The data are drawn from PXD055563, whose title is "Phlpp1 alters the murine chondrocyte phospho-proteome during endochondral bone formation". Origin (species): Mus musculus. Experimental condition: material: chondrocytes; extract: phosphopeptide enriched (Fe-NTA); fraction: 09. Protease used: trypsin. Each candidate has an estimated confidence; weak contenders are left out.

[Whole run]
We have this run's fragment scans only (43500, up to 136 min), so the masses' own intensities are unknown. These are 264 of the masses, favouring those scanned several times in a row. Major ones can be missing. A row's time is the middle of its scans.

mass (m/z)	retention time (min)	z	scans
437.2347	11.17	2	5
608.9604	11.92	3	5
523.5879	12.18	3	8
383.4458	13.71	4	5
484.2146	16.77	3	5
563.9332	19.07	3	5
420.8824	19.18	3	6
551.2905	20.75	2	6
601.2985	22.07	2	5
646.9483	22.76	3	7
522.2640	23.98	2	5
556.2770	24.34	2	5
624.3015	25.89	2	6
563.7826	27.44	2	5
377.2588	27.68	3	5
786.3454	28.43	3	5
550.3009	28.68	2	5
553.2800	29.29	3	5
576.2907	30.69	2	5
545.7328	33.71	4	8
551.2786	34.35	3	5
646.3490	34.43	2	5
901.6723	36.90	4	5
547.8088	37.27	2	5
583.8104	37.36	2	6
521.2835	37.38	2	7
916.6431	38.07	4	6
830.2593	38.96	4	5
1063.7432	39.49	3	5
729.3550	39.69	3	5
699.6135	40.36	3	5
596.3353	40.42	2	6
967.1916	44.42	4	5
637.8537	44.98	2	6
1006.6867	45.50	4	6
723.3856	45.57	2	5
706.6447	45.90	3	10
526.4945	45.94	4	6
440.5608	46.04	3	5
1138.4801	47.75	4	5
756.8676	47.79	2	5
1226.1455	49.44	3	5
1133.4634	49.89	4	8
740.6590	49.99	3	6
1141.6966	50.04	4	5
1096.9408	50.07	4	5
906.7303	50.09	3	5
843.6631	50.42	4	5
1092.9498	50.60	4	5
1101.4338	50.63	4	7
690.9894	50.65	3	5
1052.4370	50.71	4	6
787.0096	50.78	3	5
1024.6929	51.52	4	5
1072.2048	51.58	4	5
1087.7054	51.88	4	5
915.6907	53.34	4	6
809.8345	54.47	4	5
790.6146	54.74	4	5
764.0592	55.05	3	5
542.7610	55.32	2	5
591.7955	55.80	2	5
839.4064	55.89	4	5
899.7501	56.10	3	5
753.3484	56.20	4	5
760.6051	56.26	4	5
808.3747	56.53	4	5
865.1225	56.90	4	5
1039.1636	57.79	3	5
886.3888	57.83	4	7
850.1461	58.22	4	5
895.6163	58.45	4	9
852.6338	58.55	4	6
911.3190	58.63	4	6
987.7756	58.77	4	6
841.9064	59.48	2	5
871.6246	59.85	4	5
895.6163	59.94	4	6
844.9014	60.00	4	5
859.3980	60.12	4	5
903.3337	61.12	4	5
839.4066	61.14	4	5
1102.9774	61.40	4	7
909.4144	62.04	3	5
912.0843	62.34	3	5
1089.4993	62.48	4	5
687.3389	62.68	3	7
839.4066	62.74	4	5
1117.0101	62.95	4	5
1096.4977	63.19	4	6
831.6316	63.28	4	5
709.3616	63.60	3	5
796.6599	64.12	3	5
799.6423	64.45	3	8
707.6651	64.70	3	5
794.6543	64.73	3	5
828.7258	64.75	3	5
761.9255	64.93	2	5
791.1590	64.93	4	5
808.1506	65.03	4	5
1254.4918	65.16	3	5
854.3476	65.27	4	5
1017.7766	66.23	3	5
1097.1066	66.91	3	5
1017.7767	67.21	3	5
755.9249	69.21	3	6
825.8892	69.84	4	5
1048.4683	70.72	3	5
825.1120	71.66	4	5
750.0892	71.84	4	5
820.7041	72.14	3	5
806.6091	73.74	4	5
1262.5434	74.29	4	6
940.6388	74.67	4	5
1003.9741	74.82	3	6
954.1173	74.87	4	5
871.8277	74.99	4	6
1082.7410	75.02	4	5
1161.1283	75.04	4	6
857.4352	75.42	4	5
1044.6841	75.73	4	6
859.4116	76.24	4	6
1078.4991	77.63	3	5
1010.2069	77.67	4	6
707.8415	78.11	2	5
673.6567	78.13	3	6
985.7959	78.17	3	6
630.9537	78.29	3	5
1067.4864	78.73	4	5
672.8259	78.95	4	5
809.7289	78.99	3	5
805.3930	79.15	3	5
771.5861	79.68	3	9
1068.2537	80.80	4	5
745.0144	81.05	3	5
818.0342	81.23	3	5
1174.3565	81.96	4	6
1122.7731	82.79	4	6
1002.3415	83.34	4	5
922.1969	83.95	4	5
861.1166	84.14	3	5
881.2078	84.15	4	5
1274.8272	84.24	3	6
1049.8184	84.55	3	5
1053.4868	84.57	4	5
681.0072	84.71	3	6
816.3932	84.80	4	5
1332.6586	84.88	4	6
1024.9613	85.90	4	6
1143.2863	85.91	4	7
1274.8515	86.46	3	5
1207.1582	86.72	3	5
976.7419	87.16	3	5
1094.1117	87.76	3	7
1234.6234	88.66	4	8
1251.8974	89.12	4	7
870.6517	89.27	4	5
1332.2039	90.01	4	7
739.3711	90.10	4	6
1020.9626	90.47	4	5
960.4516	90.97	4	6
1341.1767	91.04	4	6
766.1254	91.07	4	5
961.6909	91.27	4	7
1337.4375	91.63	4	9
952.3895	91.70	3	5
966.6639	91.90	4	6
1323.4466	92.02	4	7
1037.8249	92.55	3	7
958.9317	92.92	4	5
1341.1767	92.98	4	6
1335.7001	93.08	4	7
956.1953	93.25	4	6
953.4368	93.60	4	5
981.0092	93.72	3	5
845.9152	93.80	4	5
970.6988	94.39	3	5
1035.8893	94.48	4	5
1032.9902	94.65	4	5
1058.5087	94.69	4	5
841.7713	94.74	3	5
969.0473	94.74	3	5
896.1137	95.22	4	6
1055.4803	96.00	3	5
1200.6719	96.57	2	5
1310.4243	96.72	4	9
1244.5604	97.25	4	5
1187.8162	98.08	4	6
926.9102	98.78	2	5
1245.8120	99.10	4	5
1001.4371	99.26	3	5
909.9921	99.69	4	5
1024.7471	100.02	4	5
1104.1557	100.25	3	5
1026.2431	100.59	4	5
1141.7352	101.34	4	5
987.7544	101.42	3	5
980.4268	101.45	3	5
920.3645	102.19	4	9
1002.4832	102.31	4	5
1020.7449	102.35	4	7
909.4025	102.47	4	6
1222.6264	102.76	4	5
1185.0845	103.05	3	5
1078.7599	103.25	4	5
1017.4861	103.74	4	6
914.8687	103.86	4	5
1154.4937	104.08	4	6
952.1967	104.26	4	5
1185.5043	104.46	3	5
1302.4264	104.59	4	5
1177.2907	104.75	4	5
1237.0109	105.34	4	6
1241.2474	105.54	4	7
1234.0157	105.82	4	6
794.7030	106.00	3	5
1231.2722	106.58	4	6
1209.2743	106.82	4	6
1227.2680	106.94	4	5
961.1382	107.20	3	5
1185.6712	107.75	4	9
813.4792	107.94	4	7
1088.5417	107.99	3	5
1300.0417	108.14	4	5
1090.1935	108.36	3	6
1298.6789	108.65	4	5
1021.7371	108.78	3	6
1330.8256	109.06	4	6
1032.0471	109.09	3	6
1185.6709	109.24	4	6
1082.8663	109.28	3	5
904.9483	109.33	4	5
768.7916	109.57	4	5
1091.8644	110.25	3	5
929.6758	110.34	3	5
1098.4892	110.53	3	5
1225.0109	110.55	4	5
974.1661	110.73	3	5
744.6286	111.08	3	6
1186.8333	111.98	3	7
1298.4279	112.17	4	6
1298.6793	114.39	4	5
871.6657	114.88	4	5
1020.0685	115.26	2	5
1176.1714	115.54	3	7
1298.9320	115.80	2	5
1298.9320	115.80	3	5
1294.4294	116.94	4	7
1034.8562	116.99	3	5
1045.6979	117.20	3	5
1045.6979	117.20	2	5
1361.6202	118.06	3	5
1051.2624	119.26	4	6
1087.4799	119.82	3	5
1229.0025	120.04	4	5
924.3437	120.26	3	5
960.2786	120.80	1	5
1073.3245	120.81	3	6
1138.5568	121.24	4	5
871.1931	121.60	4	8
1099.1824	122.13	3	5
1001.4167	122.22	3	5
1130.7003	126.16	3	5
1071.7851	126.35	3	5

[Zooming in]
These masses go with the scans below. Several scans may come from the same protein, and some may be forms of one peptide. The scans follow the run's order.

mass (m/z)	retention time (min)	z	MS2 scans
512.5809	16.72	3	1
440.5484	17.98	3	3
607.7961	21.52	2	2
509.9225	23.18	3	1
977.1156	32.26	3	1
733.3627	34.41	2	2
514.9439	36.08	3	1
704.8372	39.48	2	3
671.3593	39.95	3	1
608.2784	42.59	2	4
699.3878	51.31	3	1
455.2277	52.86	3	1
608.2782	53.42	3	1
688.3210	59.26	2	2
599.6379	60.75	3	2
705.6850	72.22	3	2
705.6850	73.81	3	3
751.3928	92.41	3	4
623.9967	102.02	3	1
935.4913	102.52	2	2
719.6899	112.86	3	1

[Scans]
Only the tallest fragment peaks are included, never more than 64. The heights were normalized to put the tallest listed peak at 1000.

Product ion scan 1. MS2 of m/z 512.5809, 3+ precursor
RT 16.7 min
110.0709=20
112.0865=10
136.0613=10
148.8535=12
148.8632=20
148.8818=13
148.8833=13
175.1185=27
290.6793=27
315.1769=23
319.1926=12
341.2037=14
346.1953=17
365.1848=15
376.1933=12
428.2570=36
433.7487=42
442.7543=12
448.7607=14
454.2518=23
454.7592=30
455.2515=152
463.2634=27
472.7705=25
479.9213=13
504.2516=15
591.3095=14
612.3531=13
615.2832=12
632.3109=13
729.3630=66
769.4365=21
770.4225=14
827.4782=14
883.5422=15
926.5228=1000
Shortlist:
- (+304.21)-HS(+79.97)PTPQQSNR | 0.65
- (+304.21)-HSPT(+79.97)PQQSNR | 0.25
These differ only in where the modification sits.
Protein: Serine/arginine repetitive matrix protein 1 (Srrm1, Q52KI8)
What each peak is, assuming the first: H immonium at 110.0709 | R-NH3 immonium at 112.0865 | y1 at 175.1185 | y6++ at 365.1848 | y3 at 376.1933 | prec-H3PO4+++ at 479.9213 | y4 at 504.2516 | y5-NH3 at 615.2832 | y5 at 632.3109 | y6 at 729.3630

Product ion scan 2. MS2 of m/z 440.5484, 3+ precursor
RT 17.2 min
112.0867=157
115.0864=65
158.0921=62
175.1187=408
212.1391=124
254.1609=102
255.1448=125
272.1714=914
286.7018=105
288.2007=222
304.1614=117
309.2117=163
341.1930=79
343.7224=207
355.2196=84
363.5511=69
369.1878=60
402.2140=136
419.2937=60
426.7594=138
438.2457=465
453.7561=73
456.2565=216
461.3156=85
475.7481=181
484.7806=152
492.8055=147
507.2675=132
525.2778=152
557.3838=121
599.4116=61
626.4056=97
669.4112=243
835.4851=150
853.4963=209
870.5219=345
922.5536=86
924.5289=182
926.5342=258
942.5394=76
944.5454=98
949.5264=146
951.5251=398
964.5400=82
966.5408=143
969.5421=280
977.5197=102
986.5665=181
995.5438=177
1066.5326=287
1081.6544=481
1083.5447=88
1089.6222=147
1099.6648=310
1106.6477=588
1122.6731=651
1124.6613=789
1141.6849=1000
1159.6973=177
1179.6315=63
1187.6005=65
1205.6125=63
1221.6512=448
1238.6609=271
Shortlist:
- (+304.21)-RRS(+79.97)PS(+79.97)PR | 0.99
Protein: Serine/arginine repetitive matrix protein 1 (Srrm1, Q52KI8) (or a close relative)
What each peak is: R-NH3 immonium at 112.0867 | y1-NH3 at 158.0921 | y1 at 175.1187 | y2-H2O at 254.1609 | y2-NH3 at 255.1448 | y2 at 272.1714 | b2++ at 309.2117 | y3-H3PO4 at 341.1930 | b3-H3PO4++ at 343.7224 | y4-H3PO4 at 438.2457 | b1 at 461.3156 | b5-H3PO4++ at 475.7481 | b2-H2O at 599.4116

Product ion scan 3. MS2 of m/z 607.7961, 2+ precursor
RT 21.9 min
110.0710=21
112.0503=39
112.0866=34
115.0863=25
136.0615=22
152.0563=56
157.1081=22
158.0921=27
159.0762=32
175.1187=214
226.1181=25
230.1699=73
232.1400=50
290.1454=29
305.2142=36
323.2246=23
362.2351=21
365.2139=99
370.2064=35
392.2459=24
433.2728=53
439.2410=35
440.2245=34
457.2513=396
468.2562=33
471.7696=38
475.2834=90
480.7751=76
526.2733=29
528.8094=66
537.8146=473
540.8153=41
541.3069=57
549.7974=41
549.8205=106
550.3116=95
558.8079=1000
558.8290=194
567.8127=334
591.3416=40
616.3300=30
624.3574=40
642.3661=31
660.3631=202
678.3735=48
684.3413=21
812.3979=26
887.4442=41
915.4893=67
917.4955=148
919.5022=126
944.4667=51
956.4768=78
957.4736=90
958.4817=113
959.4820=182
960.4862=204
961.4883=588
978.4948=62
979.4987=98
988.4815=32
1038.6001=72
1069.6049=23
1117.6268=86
Shortlist:
- (+304.21)-GASAS(+79.97)PQGR | 0.99
Protein: Serine/arginine repetitive matrix protein 1 (Srrm1, Q52KI8)
What each peak is: R-NH3 immonium at 112.0866 | y1-H2O at 157.1081 | y1-NH3 at 158.0921 | y1 at 175.1187 | y2 at 232.1400 | cleaved tag at 305.2142 | b1 at 362.2351 | b2 at 433.2728 | y4-H2O at 439.2410 | y4-NH3 at 440.2245 | y4 at 457.2513 | y5-H3PO4 at 526.2733 | prec-H3PO4++ at 558.8079 | b4 at 591.3416 | b5-H3PO4 at 660.3631 | y7-H3PO4 at 684.3413

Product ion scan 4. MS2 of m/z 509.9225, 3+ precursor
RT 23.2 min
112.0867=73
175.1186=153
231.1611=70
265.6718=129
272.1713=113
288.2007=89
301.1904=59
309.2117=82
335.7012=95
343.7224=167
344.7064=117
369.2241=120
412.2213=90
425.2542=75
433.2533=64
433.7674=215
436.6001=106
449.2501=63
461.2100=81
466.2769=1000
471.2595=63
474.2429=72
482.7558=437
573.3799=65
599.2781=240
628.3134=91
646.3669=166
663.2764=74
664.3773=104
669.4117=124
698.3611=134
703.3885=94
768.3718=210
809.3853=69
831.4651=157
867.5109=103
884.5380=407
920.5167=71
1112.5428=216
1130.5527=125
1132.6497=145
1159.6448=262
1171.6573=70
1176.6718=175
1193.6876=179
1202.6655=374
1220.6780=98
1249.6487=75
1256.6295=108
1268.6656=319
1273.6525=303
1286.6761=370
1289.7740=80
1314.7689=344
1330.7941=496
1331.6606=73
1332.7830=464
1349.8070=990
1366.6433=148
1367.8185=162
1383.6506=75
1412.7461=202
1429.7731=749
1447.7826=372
Shortlist:
- (+304.21)-RRS(+79.97)PT(+79.97)PPPR | 0.99
Protein: Serine/arginine repetitive matrix protein 1 (Srrm1, Q52KI8)
What each peak is: R-NH3 immonium at 112.0867 | y1 at 175.1186 | b1++ at 231.1611 | y2 at 272.1713 | b2++ at 309.2117 | b3-H3PO4++ at 343.7224 | y3 at 369.2241 | y4-NH3 at 449.2501 | y4 at 466.2769 | b5-H3PO4++ at 482.7558 | y6-H3PO4 at 646.3669

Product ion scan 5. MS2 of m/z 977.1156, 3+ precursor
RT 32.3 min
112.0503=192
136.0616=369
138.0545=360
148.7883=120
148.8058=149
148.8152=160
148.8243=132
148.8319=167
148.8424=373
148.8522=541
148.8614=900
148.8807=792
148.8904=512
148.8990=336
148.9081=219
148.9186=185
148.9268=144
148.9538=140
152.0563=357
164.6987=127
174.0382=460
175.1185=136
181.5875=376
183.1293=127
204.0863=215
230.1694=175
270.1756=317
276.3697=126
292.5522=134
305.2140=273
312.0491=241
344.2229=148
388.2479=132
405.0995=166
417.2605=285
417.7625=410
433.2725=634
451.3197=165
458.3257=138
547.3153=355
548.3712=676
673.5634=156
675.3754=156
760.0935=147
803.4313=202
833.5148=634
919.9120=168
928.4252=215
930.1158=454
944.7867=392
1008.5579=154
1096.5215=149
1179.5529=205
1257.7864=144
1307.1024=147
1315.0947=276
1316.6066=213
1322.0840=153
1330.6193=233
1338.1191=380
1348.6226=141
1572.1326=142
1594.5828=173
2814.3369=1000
Shortlist:
- (+304.21)-QNQQSSSDS(+79.97)GSSSTSEDERPK(+304.21) | 0.25
- (+304.21)-QNQQSSSDSGS(+79.97)SSTSEDERPK(+304.21) | 0.15
- (+304.21)-QNQQSSSDSGSS(+79.97)STSEDERPK(+304.21) | 0.10
- (+304.21)-QNQQSSSDSGSSSTS(+79.97)EDERPK(+304.21) | 0.10
These differ only in where the modification sits.
Protein: Serine/arginine repetitive matrix protein 1 (Srrm1, Q52KI8), if the peptide is right
What each peak is, assuming the first: cleaved tag at 305.2140 | y3-NH3++ at 344.2229 | y4++ at 417.2605 | b1 at 433.2725 | y1 at 451.3197 | b2 at 547.3153 | y2 at 548.3712 | b3 at 675.3754 | b4 at 803.4313 | y4 at 833.5148 | b8 at 1179.5529

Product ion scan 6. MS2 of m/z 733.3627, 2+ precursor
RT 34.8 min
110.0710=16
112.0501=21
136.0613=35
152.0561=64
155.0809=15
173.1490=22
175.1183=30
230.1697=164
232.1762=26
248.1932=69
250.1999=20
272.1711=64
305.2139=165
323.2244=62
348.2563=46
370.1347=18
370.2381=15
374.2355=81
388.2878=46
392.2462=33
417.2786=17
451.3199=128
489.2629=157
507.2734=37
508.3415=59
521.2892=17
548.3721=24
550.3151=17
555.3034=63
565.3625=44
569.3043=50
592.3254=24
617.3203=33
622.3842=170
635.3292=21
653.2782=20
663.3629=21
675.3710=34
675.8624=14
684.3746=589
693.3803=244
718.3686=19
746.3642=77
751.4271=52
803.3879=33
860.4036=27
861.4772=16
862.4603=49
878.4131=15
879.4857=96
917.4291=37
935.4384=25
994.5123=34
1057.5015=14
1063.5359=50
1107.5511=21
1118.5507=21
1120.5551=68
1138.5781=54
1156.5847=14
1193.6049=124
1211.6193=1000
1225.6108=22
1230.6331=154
Shortlist:
- (+304.21)-S(+79.97)DQEGGGK(+304.21) | 0.99
Protein: Serine/arginine repetitive matrix protein 1 (Srrm1, Q52KI8)
What each peak is: cleaved tag at 305.2139 | y1 at 451.3199 | b2-H3PO4 at 489.2629 | y2 at 508.3415 | y3 at 565.3625 | b3-H3PO4 at 617.3203 | y4 at 622.3842 | prec-H3PO4++ at 684.3746 | b4-H3PO4 at 746.3642 | y5 at 751.4271 | b5-H3PO4 at 803.3879 | b6-H3PO4 at 860.4036 | y6-H2O at 861.4772 | y6-NH3 at 862.4603 | y6 at 879.4857 | b7-H3PO4 at 917.4291 | y7 at 994.5123

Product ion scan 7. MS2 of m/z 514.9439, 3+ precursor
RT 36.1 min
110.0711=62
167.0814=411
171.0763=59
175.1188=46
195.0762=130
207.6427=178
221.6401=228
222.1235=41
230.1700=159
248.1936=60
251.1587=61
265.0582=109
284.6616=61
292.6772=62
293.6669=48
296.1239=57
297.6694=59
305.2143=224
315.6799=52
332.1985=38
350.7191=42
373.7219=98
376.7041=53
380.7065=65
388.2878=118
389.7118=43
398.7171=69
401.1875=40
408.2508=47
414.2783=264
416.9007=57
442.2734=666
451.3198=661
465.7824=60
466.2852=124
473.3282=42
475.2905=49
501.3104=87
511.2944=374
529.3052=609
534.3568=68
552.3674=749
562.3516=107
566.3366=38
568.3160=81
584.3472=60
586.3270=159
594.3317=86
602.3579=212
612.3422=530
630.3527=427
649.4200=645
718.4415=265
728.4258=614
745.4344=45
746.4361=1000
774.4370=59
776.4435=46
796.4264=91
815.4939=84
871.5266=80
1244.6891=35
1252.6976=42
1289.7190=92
Shortlist:
- (+304.21)-HSTPS(+79.97)PTK(+304.21) | 0.99
Protein: E3 SUMO-protein ligase RanBP2 (Ranbp2, Q9ERU9)
What each peak is: H immonium at 110.0711 | b1++ at 221.6401 | int PS(+79.97) at 265.0582 | cleaved tag at 305.2143 | b3++ at 315.6799 | b5-H3PO4++ at 398.7171 | y5-H3PO4++ at 408.2508 | a1 at 414.2783 | b1 at 442.2734 | y1 at 451.3198 | a2 at 501.3104 | b2-H2O at 511.2944 | b2 at 529.3052 | y2-H2O at 534.3568 | y2 at 552.3674 | a3 at 602.3579 | b3-H2O at 612.3422 | b3 at 630.3527 | y3 at 649.4200 | y4-H3PO4 at 718.4415 | b5-H3PO4 at 796.4264 | y5-H3PO4 at 815.4939

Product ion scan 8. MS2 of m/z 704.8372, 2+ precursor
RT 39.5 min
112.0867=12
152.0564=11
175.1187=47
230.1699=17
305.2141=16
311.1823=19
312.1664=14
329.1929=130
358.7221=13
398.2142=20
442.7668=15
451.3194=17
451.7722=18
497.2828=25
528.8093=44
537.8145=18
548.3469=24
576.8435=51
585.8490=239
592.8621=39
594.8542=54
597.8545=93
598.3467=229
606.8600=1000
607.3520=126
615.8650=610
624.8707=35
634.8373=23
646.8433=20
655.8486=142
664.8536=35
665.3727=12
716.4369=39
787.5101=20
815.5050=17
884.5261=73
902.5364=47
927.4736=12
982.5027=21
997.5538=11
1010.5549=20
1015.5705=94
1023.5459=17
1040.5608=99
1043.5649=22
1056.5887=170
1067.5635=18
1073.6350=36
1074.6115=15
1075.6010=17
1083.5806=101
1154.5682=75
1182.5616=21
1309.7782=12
Shortlist:
- (+304.21)-SRVS(+79.97)VS(+79.97)PGR | 0.80
- (+304.21)-S(+79.97)RVSVS(+79.97)PGR | 0.10
These differ only in where the modification sits.
Protein: Serine/arginine repetitive matrix protein 1 (Srrm1, Q52KI8)
What each peak is, assuming the first: R-NH3 immonium at 112.0867 | y1 at 175.1187 | cleaved tag at 305.2141 | y3-H2O at 311.1823 | y3-NH3 at 312.1664 | y3 at 329.1929 | b4-H3PO4++ at 358.7221 | y4-H3PO4 at 398.2142 | y5-H3PO4 at 497.2828 | b2 at 548.3469 | prec-H3PO4++ at 655.8486 | b4-H3PO4 at 716.4369 | b5-H3PO4 at 815.5050 | b6-H3PO4 at 982.5027

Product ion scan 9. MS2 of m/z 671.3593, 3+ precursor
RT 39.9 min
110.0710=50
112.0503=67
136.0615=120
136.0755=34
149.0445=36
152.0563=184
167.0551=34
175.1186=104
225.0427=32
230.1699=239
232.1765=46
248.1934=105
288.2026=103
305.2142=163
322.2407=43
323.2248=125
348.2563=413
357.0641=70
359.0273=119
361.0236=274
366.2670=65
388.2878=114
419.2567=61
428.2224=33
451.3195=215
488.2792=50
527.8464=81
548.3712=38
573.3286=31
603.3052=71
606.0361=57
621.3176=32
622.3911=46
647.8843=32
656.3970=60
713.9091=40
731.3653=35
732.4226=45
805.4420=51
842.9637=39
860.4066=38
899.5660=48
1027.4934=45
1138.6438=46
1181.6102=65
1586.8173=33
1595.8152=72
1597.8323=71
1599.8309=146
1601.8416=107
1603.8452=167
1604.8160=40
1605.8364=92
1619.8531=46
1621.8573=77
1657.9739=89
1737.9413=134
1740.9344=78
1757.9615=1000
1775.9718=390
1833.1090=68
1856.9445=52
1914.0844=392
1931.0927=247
Shortlist:
- (+304.21)-NS(+79.97)DQEGGGK(+304.21)K(+304.21) | 0.90
Protein: Serine/arginine repetitive matrix protein 1 (Srrm1, Q52KI8)
What each peak is: cleaved tag at 305.2142 | b1 at 419.2567 | y1 at 451.3195 | b2-H3PO4 at 488.2792 | y5++ at 527.8464 | b3-H3PO4 at 603.3052 | y7-NH3++ at 647.8843 | y7++ at 656.3970 | y8++ at 713.9091 | b4-H3PO4 at 731.3653 | b5-H3PO4 at 860.4066

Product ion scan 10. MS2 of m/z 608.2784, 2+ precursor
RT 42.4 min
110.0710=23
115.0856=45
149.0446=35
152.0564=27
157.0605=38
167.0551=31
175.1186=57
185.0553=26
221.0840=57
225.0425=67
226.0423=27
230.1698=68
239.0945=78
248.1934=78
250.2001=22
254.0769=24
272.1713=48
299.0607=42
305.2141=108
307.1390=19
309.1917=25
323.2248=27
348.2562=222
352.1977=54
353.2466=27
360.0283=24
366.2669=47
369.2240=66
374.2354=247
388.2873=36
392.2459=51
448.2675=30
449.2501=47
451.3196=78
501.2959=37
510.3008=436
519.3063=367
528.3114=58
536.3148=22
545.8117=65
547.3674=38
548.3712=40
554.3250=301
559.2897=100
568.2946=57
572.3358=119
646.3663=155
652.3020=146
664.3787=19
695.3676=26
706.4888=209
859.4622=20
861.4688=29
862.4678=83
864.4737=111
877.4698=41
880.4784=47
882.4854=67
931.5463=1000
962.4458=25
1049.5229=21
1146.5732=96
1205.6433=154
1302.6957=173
Against scan 4, the neutral mass is about 312.20 Da lighter. Recurring here: scan 4's y1, y2 and y3.
Shortlist:
- (+304.21)-S(+79.97)PT(+79.97)PPPR | 0.90
Protein: Serine/arginine repetitive matrix protein 1 (Srrm1, Q52KI8)
What each peak is: y1 at 175.1186 | y2 at 272.1713 | cleaved tag at 305.2141 | y3-NH3 at 352.1977 | y3 at 369.2240 | y4-H2O at 448.2675 | y4-NH3 at 449.2501 | prec-H3PO4++ at 559.2897 | y6-H3PO4 at 646.3663 | b3-H3PO4 at 652.3020

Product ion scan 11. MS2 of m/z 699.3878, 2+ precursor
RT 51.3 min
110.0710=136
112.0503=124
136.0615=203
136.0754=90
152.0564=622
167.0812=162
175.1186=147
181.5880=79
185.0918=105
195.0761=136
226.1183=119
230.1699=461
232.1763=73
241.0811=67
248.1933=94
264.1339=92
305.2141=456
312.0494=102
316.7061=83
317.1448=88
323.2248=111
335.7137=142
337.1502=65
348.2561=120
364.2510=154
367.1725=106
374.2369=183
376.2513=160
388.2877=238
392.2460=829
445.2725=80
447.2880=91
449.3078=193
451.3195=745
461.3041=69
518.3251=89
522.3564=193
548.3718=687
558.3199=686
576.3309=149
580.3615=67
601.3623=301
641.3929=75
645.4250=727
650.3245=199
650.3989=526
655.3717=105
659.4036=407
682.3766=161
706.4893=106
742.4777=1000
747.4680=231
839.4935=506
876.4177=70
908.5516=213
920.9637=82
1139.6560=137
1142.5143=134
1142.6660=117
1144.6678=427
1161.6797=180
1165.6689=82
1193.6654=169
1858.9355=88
Shortlist:
- (+304.21)-SPS(+79.97)PPPK(+304.21) | 0.99
Protein: Serine/arginine repetitive matrix protein 1 (Srrm1, Q52KI8) (or a close relative)
What each peak is: cleaved tag at 305.2141 | a1 at 364.2510 | b1 at 392.2460 | y1 at 451.3195 | a2 at 461.3041 | y2 at 548.3718 | b3-H3PO4 at 558.3199 | y3 at 645.4250 | prec-H3PO4++ at 650.3989 | b4-H3PO4 at 655.3717 | y4 at 742.4777 | y6-H3PO4 at 908.5516

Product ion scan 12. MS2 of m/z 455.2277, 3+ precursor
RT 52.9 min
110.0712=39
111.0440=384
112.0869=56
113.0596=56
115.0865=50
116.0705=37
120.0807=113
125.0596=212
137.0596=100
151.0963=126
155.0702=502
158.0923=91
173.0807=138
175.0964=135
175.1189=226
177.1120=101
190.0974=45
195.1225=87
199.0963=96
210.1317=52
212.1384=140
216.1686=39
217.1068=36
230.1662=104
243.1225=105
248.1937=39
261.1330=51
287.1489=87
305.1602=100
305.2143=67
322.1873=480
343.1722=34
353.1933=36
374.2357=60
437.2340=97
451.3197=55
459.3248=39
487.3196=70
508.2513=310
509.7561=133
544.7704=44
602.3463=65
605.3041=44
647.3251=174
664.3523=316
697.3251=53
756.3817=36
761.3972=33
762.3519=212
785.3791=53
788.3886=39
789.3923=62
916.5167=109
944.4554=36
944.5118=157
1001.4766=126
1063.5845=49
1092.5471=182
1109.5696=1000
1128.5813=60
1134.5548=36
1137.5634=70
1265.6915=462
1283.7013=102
Shortlist:
- (+304.21)-S(+79.97)LDRGEFR | 0.99
Protein: Unconventional myosin-Ic (Myo1c, Q9WTI7)
What each peak is: R-NH3 immonium at 112.0869 | F immonium at 120.0807 | y1-NH3 at 158.0923 | y1 at 175.1189 | y2-NH3 at 305.1602 | cleaved tag at 305.2143 | y2 at 322.1873 | int RGE at 343.1722 | b2-H3PO4 at 487.3196 | y4 at 508.2513 | b3-H3PO4 at 602.3463 | y5-NH3 at 647.3251 | y5 at 664.3523 | y6-NH3 at 762.3519 | b6-H3PO4 at 944.5118

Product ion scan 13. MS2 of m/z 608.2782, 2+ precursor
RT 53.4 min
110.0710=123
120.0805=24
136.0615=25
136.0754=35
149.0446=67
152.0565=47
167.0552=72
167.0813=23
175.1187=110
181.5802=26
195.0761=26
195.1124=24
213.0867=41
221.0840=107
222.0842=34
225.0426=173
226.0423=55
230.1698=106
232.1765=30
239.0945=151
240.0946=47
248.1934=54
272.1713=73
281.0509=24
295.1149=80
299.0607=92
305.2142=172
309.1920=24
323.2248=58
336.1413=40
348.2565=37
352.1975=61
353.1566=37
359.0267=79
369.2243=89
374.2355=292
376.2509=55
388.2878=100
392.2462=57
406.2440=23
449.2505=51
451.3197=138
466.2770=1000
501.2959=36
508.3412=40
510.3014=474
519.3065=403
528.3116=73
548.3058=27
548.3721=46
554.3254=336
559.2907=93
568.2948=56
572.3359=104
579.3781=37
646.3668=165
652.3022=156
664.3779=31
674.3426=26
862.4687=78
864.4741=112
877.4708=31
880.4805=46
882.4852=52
Same precursor as scan 10, but 11 min later. The peaks in common include that scan's y1, y2 and y3.
Shortlist:
- (+304.21)-S(+79.97)PT(+79.97)PPPR | 0.99
Protein: Serine/arginine repetitive matrix protein 1 (Srrm1, Q52KI8)
What each peak is: y1 at 175.1187 | y2 at 272.1713 | cleaved tag at 305.2142 | y3-NH3 at 352.1975 | y3 at 369.2243 | y4-NH3 at 449.2505 | y4 at 466.2770 | prec-H3PO4++ at 559.2907 | y6-H3PO4 at 646.3668 | b3-H3PO4 at 652.3022

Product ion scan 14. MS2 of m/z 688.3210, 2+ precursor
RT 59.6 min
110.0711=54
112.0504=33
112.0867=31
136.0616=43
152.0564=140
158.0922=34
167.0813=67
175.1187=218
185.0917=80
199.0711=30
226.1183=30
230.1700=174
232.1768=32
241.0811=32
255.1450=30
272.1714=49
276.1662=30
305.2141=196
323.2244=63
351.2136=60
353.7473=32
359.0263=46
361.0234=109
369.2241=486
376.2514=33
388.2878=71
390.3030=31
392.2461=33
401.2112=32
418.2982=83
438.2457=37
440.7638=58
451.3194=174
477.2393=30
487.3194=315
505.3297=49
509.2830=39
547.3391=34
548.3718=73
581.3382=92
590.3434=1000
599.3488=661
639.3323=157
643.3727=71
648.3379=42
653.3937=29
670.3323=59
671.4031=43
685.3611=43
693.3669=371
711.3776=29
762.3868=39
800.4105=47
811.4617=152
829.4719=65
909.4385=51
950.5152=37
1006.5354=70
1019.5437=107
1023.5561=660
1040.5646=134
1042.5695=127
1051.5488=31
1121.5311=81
Shortlist:
- (+304.21)-LS(+79.97)PSAS(+79.97)PPR | 0.90
Protein: Serine/arginine repetitive matrix protein 1 (Srrm1, Q52KI8)
What each peak is: R-NH3 immonium at 112.0867 | y1-NH3 at 158.0922 | y1 at 175.1187 | y2-NH3 at 255.1450 | y2 at 272.1714 | cleaved tag at 305.2141 | y3-H2O at 351.2136 | y3 at 369.2241 | a1 at 390.3030 | b1 at 418.2982 | y4-H3PO4 at 438.2457 | b2-H3PO4 at 487.3194 | y5-H3PO4 at 509.2830 | prec-H3PO4++ at 639.3323 | b4-H3PO4 at 671.4031 | y7-H3PO4 at 693.3669 | b6-H3PO4 at 909.4385

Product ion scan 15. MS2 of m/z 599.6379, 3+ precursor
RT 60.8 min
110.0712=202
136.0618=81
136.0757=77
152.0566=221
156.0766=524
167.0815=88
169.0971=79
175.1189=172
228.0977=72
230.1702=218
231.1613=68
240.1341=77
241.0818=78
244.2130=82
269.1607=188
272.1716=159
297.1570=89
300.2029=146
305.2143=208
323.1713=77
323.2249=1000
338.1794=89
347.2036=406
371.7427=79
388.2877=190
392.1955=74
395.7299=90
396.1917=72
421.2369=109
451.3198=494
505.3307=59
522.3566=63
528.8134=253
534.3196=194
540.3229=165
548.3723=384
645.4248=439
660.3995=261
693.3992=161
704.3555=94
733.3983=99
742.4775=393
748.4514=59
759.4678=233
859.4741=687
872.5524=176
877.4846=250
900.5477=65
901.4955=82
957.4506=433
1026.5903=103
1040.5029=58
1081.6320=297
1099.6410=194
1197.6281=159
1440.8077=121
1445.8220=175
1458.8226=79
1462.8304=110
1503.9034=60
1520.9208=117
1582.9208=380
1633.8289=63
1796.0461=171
Against scan 11, this peptide measures about 399.13 Da heavier. Shared peaks include that scan's y1, y2, y3 and y4.
Shortlist:
- (+304.21)-RYS(+79.97)PS(+79.97)PPPK(+304.21) | 0.99
Protein: Serine/arginine repetitive matrix protein 1 (Srrm1, Q52KI8)
What each peak is: Y immonium at 136.0757 | b1++ at 231.1613 | cleaved tag at 305.2143 | b3-H3PO4++ at 347.2036 | y4++ at 371.7427 | b4-H3PO4++ at 395.7299 | b3++ at 396.1917 | y1 at 451.3198 | y2 at 548.3723 | y3 at 645.4248 | b3-H3PO4 at 693.3992 | y4 at 742.4775 | b5-H3PO4 at 957.4506

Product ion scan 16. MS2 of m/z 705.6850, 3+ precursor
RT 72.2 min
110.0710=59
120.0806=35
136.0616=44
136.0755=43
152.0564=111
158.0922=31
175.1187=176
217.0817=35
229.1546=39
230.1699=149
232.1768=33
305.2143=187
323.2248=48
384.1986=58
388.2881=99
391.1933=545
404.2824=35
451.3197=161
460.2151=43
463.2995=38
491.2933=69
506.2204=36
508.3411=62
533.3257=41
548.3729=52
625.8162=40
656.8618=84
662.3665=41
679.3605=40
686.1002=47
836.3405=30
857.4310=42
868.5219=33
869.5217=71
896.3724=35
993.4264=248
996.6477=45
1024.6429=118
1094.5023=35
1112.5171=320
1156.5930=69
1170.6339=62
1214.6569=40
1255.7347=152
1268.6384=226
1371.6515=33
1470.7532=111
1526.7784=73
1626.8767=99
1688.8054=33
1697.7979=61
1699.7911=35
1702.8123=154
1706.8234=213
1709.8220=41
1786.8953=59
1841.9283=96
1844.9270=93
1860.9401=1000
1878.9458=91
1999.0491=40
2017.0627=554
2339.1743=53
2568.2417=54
Shortlist:
- (+304.21)-WTK(+304.21)PSS(+79.97)FSDSER | 0.40
- (+304.21)-WTK(+304.21)PSSFS(+79.97)DSER | 0.30
- (+304.21)-WTK(+304.21)PS(+79.97)SFSDSER | 0.25
These differ only in where the modification sits.
Protein: LEM domain-containing protein 2 (Lemd2, Q6DVA0)
What each peak is, assuming the first: F immonium at 120.0806 | y1-NH3 at 158.0922 | y1 at 175.1187 | cleaved tag at 305.2143 | y3 at 391.1933 | a1 at 463.2995 | b1 at 491.2933 | y4 at 506.2204 | b6-H2O++ at 679.3605 | y8-H3PO4 at 896.3724 | y9-H3PO4 at 993.4264 | a3 at 996.6477 | b3 at 1024.6429 | y11-H3PO4 at 1526.7784 | b9-H3PO4 at 1626.8767

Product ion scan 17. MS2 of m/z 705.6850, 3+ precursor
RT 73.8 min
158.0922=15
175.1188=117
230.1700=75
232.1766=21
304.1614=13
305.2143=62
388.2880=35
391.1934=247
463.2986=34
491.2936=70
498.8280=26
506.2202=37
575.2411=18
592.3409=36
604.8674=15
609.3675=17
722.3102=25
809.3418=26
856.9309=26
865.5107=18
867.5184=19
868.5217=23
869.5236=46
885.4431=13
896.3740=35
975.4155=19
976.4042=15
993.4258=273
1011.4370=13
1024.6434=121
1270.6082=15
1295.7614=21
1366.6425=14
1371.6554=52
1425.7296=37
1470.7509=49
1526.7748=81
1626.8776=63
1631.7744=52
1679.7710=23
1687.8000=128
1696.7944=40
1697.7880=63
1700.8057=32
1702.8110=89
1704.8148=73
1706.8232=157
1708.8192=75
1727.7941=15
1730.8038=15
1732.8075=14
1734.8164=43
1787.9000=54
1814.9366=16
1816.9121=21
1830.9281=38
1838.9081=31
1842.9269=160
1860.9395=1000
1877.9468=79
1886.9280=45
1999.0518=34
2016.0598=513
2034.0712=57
Shortlist:
- (+304.21)-WTK(+304.21)PSSFS(+79.97)DSER | 0.98
Protein: LEM domain-containing protein 2 (Lemd2, Q6DVA0)
What each peak is: y1-NH3 at 158.0922 | y1 at 175.1188 | y2 at 304.1614 | cleaved tag at 305.2143 | y3 at 391.1934 | a1 at 463.2986 | b1 at 491.2936 | y4 at 506.2202 | y5-H3PO4 at 575.2411 | b2 at 592.3409 | b5++ at 604.8674 | y6-H3PO4 at 722.3102 | y7-H3PO4 at 809.3418 | y8-H3PO4 at 896.3740 | y9-H3PO4 at 993.4258 | b3 at 1024.6434 | b6 at 1295.7614 | y10-H3PO4 at 1425.7296 | y11-H3PO4 at 1526.7748 | b9-H3PO4 at 1626.8776

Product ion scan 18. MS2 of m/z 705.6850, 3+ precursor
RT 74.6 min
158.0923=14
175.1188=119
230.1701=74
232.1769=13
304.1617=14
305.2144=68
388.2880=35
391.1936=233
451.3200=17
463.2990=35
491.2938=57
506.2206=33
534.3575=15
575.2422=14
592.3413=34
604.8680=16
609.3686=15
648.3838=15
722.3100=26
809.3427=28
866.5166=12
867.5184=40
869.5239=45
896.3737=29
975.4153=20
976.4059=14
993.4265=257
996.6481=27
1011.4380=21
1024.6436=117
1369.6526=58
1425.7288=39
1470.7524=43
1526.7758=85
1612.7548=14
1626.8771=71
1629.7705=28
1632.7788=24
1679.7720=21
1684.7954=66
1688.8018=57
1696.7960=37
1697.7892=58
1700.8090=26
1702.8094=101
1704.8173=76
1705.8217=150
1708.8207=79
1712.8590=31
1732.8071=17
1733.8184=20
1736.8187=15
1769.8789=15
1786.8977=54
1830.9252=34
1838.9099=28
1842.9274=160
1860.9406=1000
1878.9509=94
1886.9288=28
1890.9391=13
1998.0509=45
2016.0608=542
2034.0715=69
Same precursor as scan 17. Recurring here: that scan's b1, b2, b3, b5++, y1, y2, y3 and y4.
Shortlist:
- (+304.21)-WTK(+304.21)PSSFS(+79.97)DSER | 0.98
Protein: LEM domain-containing protein 2 (Lemd2, Q6DVA0)
What each peak is: y1-NH3 at 158.0923 | y1 at 175.1188 | y2 at 304.1617 | cleaved tag at 305.2144 | y3 at 391.1936 | a1 at 463.2990 | b1 at 491.2938 | y4 at 506.2206 | y5-H3PO4 at 575.2422 | b2 at 592.3413 | b5++ at 604.8680 | b6++ at 648.3838 | y6-H3PO4 at 722.3100 | y7-H3PO4 at 809.3427 | y8-H3PO4 at 896.3737 | y9-H3PO4 at 993.4265 | a3 at 996.6481 | b3 at 1024.6436 | y10-H3PO4 at 1425.7288 | y11-H3PO4 at 1526.7758 | b9-H3PO4 at 1626.8771

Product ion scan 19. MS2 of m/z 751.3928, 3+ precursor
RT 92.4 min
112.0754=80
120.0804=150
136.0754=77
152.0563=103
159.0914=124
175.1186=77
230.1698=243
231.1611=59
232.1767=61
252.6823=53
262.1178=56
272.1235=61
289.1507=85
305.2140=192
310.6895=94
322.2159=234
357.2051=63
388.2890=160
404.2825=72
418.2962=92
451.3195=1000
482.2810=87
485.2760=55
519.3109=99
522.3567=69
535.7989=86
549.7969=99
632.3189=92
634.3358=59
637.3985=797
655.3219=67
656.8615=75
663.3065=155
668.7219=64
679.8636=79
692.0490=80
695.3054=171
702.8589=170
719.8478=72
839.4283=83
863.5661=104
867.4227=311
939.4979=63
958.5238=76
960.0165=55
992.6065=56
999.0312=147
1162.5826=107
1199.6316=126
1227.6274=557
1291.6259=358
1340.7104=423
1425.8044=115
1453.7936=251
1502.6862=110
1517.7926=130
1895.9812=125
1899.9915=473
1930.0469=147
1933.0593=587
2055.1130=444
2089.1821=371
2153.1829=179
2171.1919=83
Shortlist:
- (+304.21)-RLS(+79.97)M(+15.99)ENEELLWK(+304.21) | 0.99
Protein: Microtubule-associated tumor suppressor 1 homolog (Mtus1, Q5HZI1)
What each peak is: W immonium at 159.0914 | b1++ at 231.1611 | cleaved tag at 305.2140 | y2-NH3++ at 310.6895 | b3-H3PO4++ at 322.2159 | y1 at 451.3195 | y2 at 637.3985 | b8++ at 695.3054 | b9-H3PO4++ at 702.8589 | y4 at 863.5661 | y5 at 992.6065 | b7-H3PO4 at 1162.5826 | b8-H3PO4 at 1291.6259 | b9 at 1502.6862 | b10-H3PO4 at 1517.7926

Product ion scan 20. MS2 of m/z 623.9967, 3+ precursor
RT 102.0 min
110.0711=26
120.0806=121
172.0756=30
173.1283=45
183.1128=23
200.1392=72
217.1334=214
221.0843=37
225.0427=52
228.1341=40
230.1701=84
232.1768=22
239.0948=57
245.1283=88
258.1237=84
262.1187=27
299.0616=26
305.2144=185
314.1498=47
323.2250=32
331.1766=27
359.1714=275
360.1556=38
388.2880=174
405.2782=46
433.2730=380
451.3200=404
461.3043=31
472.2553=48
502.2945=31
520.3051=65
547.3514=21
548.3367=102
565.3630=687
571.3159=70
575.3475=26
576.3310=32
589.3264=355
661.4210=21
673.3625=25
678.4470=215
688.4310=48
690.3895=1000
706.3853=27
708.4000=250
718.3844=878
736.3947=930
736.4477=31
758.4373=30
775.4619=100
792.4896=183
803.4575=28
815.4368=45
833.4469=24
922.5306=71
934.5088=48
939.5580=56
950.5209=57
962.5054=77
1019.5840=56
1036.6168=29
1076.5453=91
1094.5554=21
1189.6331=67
Shortlist:
- (+304.21)-QSS(+79.97)FPFNLNK(+304.21) | 0.98
Protein: Serine/threonine-protein phosphatase 2A 56 kDa regulatory subunit (Ppp2r5d, Q7TNL5)
What each peak is: F immonium at 120.0806 | int NL-CO at 200.1392 | int FP-CO at 217.1334 | int NL at 228.1341 | int FP at 245.1283 | int FN at 262.1187 | cleaved tag at 305.2144 | int PFN at 359.1714 | a1 at 405.2782 | b1 at 433.2730 | y1 at 451.3200 | int PFNL at 472.2553 | b2-H2O at 502.2945 | b2 at 520.3051 | y2-H2O at 547.3514 | y2-NH3 at 548.3367 | y2 at 565.3630 | b3-H3PO4 at 589.3264 | y3-NH3 at 661.4210 | y3 at 678.4470 | b4-H3PO4 at 736.3947 | y4-NH3 at 775.4619 | y4 at 792.4896 | b5-H3PO4 at 833.4469 | y5-NH3 at 922.5306 | y5 at 939.5580 | y6-NH3 at 1019.5840 | y6 at 1036.6168 | b7-H3PO4 at 1094.5554

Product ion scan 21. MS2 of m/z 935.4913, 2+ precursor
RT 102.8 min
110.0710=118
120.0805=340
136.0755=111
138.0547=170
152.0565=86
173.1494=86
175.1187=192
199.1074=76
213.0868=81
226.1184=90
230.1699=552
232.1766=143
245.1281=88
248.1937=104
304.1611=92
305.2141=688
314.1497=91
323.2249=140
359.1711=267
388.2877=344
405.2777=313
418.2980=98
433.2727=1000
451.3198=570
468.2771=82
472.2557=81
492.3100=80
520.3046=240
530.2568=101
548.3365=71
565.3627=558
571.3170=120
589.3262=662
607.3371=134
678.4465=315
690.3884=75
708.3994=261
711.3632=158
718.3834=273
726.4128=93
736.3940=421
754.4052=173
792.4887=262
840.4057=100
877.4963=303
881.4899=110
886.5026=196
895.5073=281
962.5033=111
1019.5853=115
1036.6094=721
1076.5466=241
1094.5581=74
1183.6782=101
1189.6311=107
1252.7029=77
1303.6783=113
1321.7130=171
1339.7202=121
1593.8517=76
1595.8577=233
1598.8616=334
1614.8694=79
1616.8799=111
The same neutral mass as scan 20, in a different charge state. Shared peaks include that scan's b1, b2, y1, y2, y3, y4 and y6.
Shortlist:
- (+304.21)-QSS(+79.97)FPFNLNK(+304.21) | 0.99
Protein: Serine/threonine-protein phosphatase 2A 56 kDa regulatory subunit (Ppp2r5d, Q7TNL5)
What each peak is: F immonium at 120.0805 | int FP at 245.1281 | cleaved tag at 305.2141 | int PFN at 359.1711 | a1 at 405.2777 | b1 at 433.2727 | y1 at 451.3198 | int PFNL at 472.2557 | a2 at 492.3100 | b2 at 520.3046 | y2-NH3 at 548.3365 | y2 at 565.3627 | b3-H3PO4 at 589.3262 | y3 at 678.4465 | b4-H3PO4 at 736.3940 | y4 at 792.4887 | prec-H3PO4++ at 886.5026 | y6-NH3 at 1019.5853 | y6 at 1036.6094 | b7-H3PO4 at 1094.5581 | y7 at 1183.6782 | y8-H3PO4 at 1252.7029 | y9-H3PO4 at 1339.7202

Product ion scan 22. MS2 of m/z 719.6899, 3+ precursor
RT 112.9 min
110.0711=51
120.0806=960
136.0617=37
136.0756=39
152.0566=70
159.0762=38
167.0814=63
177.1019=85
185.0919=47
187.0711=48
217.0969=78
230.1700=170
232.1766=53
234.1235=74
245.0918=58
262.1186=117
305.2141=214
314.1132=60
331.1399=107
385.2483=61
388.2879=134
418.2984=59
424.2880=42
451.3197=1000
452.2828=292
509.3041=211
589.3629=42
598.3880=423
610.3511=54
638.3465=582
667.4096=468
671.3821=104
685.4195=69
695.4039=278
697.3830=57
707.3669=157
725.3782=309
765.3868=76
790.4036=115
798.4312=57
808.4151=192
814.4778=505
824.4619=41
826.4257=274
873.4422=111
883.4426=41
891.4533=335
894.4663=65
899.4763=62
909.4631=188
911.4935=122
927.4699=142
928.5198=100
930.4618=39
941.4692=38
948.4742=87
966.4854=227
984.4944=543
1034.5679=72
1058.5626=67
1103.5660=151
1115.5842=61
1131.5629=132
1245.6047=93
Shortlist:
- (+304.21)-FGESTTGFNFS(+79.97)FK(+304.21) | 0.99
Protein: E3 SUMO-protein ligase RanBP2 (Ranbp2, Q9ERU9)
What each peak is: F immonium at 120.0806 | int TG at 159.0762 | int GE at 187.0711 | int FN-CO at 234.1235 | int FN at 262.1186 | cleaved tag at 305.2141 | a1 at 424.2880 | y1 at 451.3197 | b1 at 452.2828 | b2 at 509.3041 | y2 at 598.3880 | a3 at 610.3511 | b3 at 638.3465 | y3-H3PO4 at 667.4096 | a4 at 697.3830 | b4-H2O at 707.3669 | b4 at 725.3782 | y3 at 765.3868 | a5 at 798.4312 | b5-H2O at 808.4151 | y4-H3PO4 at 814.4778 | b5 at 826.4257 | a6 at 899.4763 | b6-H2O at 909.4631 | b6 at 927.4699 | y5-H3PO4 at 928.5198 | b7-H2O at 966.4854 | b7 at 984.4944 | a8 at 1103.5660 | b8 at 1131.5629 | b9 at 1245.6047

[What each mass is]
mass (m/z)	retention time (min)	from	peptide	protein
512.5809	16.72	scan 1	(+304.21)-HS(+79.97)PTPQQSNR (site uncertain)	Srrm1
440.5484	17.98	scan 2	(+304.21)-RRS(+79.97)PS(+79.97)PR	Srrm1 (or a close relative)
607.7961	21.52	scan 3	(+304.21)-GASAS(+79.97)PQGR	Srrm1
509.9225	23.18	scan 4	(+304.21)-RRS(+79.97)PT(+79.97)PPPR	Srrm1
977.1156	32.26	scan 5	(+304.21)-QNQQSSSDS(+79.97)GSSSTSEDERPK(+304.21) (only a guess)	Srrm1, if the peptide is right
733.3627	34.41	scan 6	(+304.21)-S(+79.97)DQEGGGK(+304.21)	Srrm1
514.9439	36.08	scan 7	(+304.21)-HSTPS(+79.97)PTK(+304.21)	Ranbp2
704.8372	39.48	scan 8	(+304.21)-SRVS(+79.97)VS(+79.97)PGR (site uncertain)	Srrm1
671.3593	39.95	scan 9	(+304.21)-NS(+79.97)DQEGGGK(+304.21)K(+304.21)	Srrm1
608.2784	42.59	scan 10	(+304.21)-S(+79.97)PT(+79.97)PPPR	Srrm1
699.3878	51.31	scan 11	(+304.21)-SPS(+79.97)PPPK(+304.21)	Srrm1 (or a close relative)
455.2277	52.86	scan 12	(+304.21)-S(+79.97)LDRGEFR	Myo1c
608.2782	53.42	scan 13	(+304.21)-S(+79.97)PT(+79.97)PPPR	Srrm1
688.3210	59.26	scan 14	(+304.21)-LS(+79.97)PSAS(+79.97)PPR	Srrm1
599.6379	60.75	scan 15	(+304.21)-RYS(+79.97)PS(+79.97)PPPK(+304.21)	Srrm1
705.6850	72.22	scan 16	(+304.21)-WTK(+304.21)PSS(+79.97)FSDSER (site uncertain)	Lemd2
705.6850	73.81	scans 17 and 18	(+304.21)-WTK(+304.21)PSSFS(+79.97)DSER	Lemd2
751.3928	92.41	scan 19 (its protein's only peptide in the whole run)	(+304.21)-RLS(+79.97)M(+15.99)ENEELLWK(+304.21)	Mtus1 (rests on one peptide)
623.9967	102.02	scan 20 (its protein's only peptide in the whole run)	(+304.21)-QSS(+79.97)FPFNLNK(+304.21)	Ppp2r5d (rests on one peptide)
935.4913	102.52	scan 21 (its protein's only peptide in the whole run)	(+304.21)-QSS(+79.97)FPFNLNK(+304.21)	Ppp2r5d (rests on one peptide)
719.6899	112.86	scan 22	(+304.21)-FGESTTGFNFS(+79.97)FK(+304.21)	Ranbp2

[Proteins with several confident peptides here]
- Scans 1, 2, 3, 4, 6, 8, 9, 10, 11, 13, 14 and 15: 11 peptides of Serine/arginine repetitive matrix protein 1 (Srrm1, Q52KI8). These scans cover residues 386-394, 411-420, 424-432, 589-597, 607-613, 622-630, 721-729 and 842-851 of its 946 residues. 2 of the peptides could also come from a close relative. Scan 5 may belong here too.
- Scans 7 and 22: 2 peptides of E3 SUMO-protein ligase RanBP2 (Ranbp2, Q9ERU9). These scans cover residues 777-784 and 2097-2109 of its 3053 residues.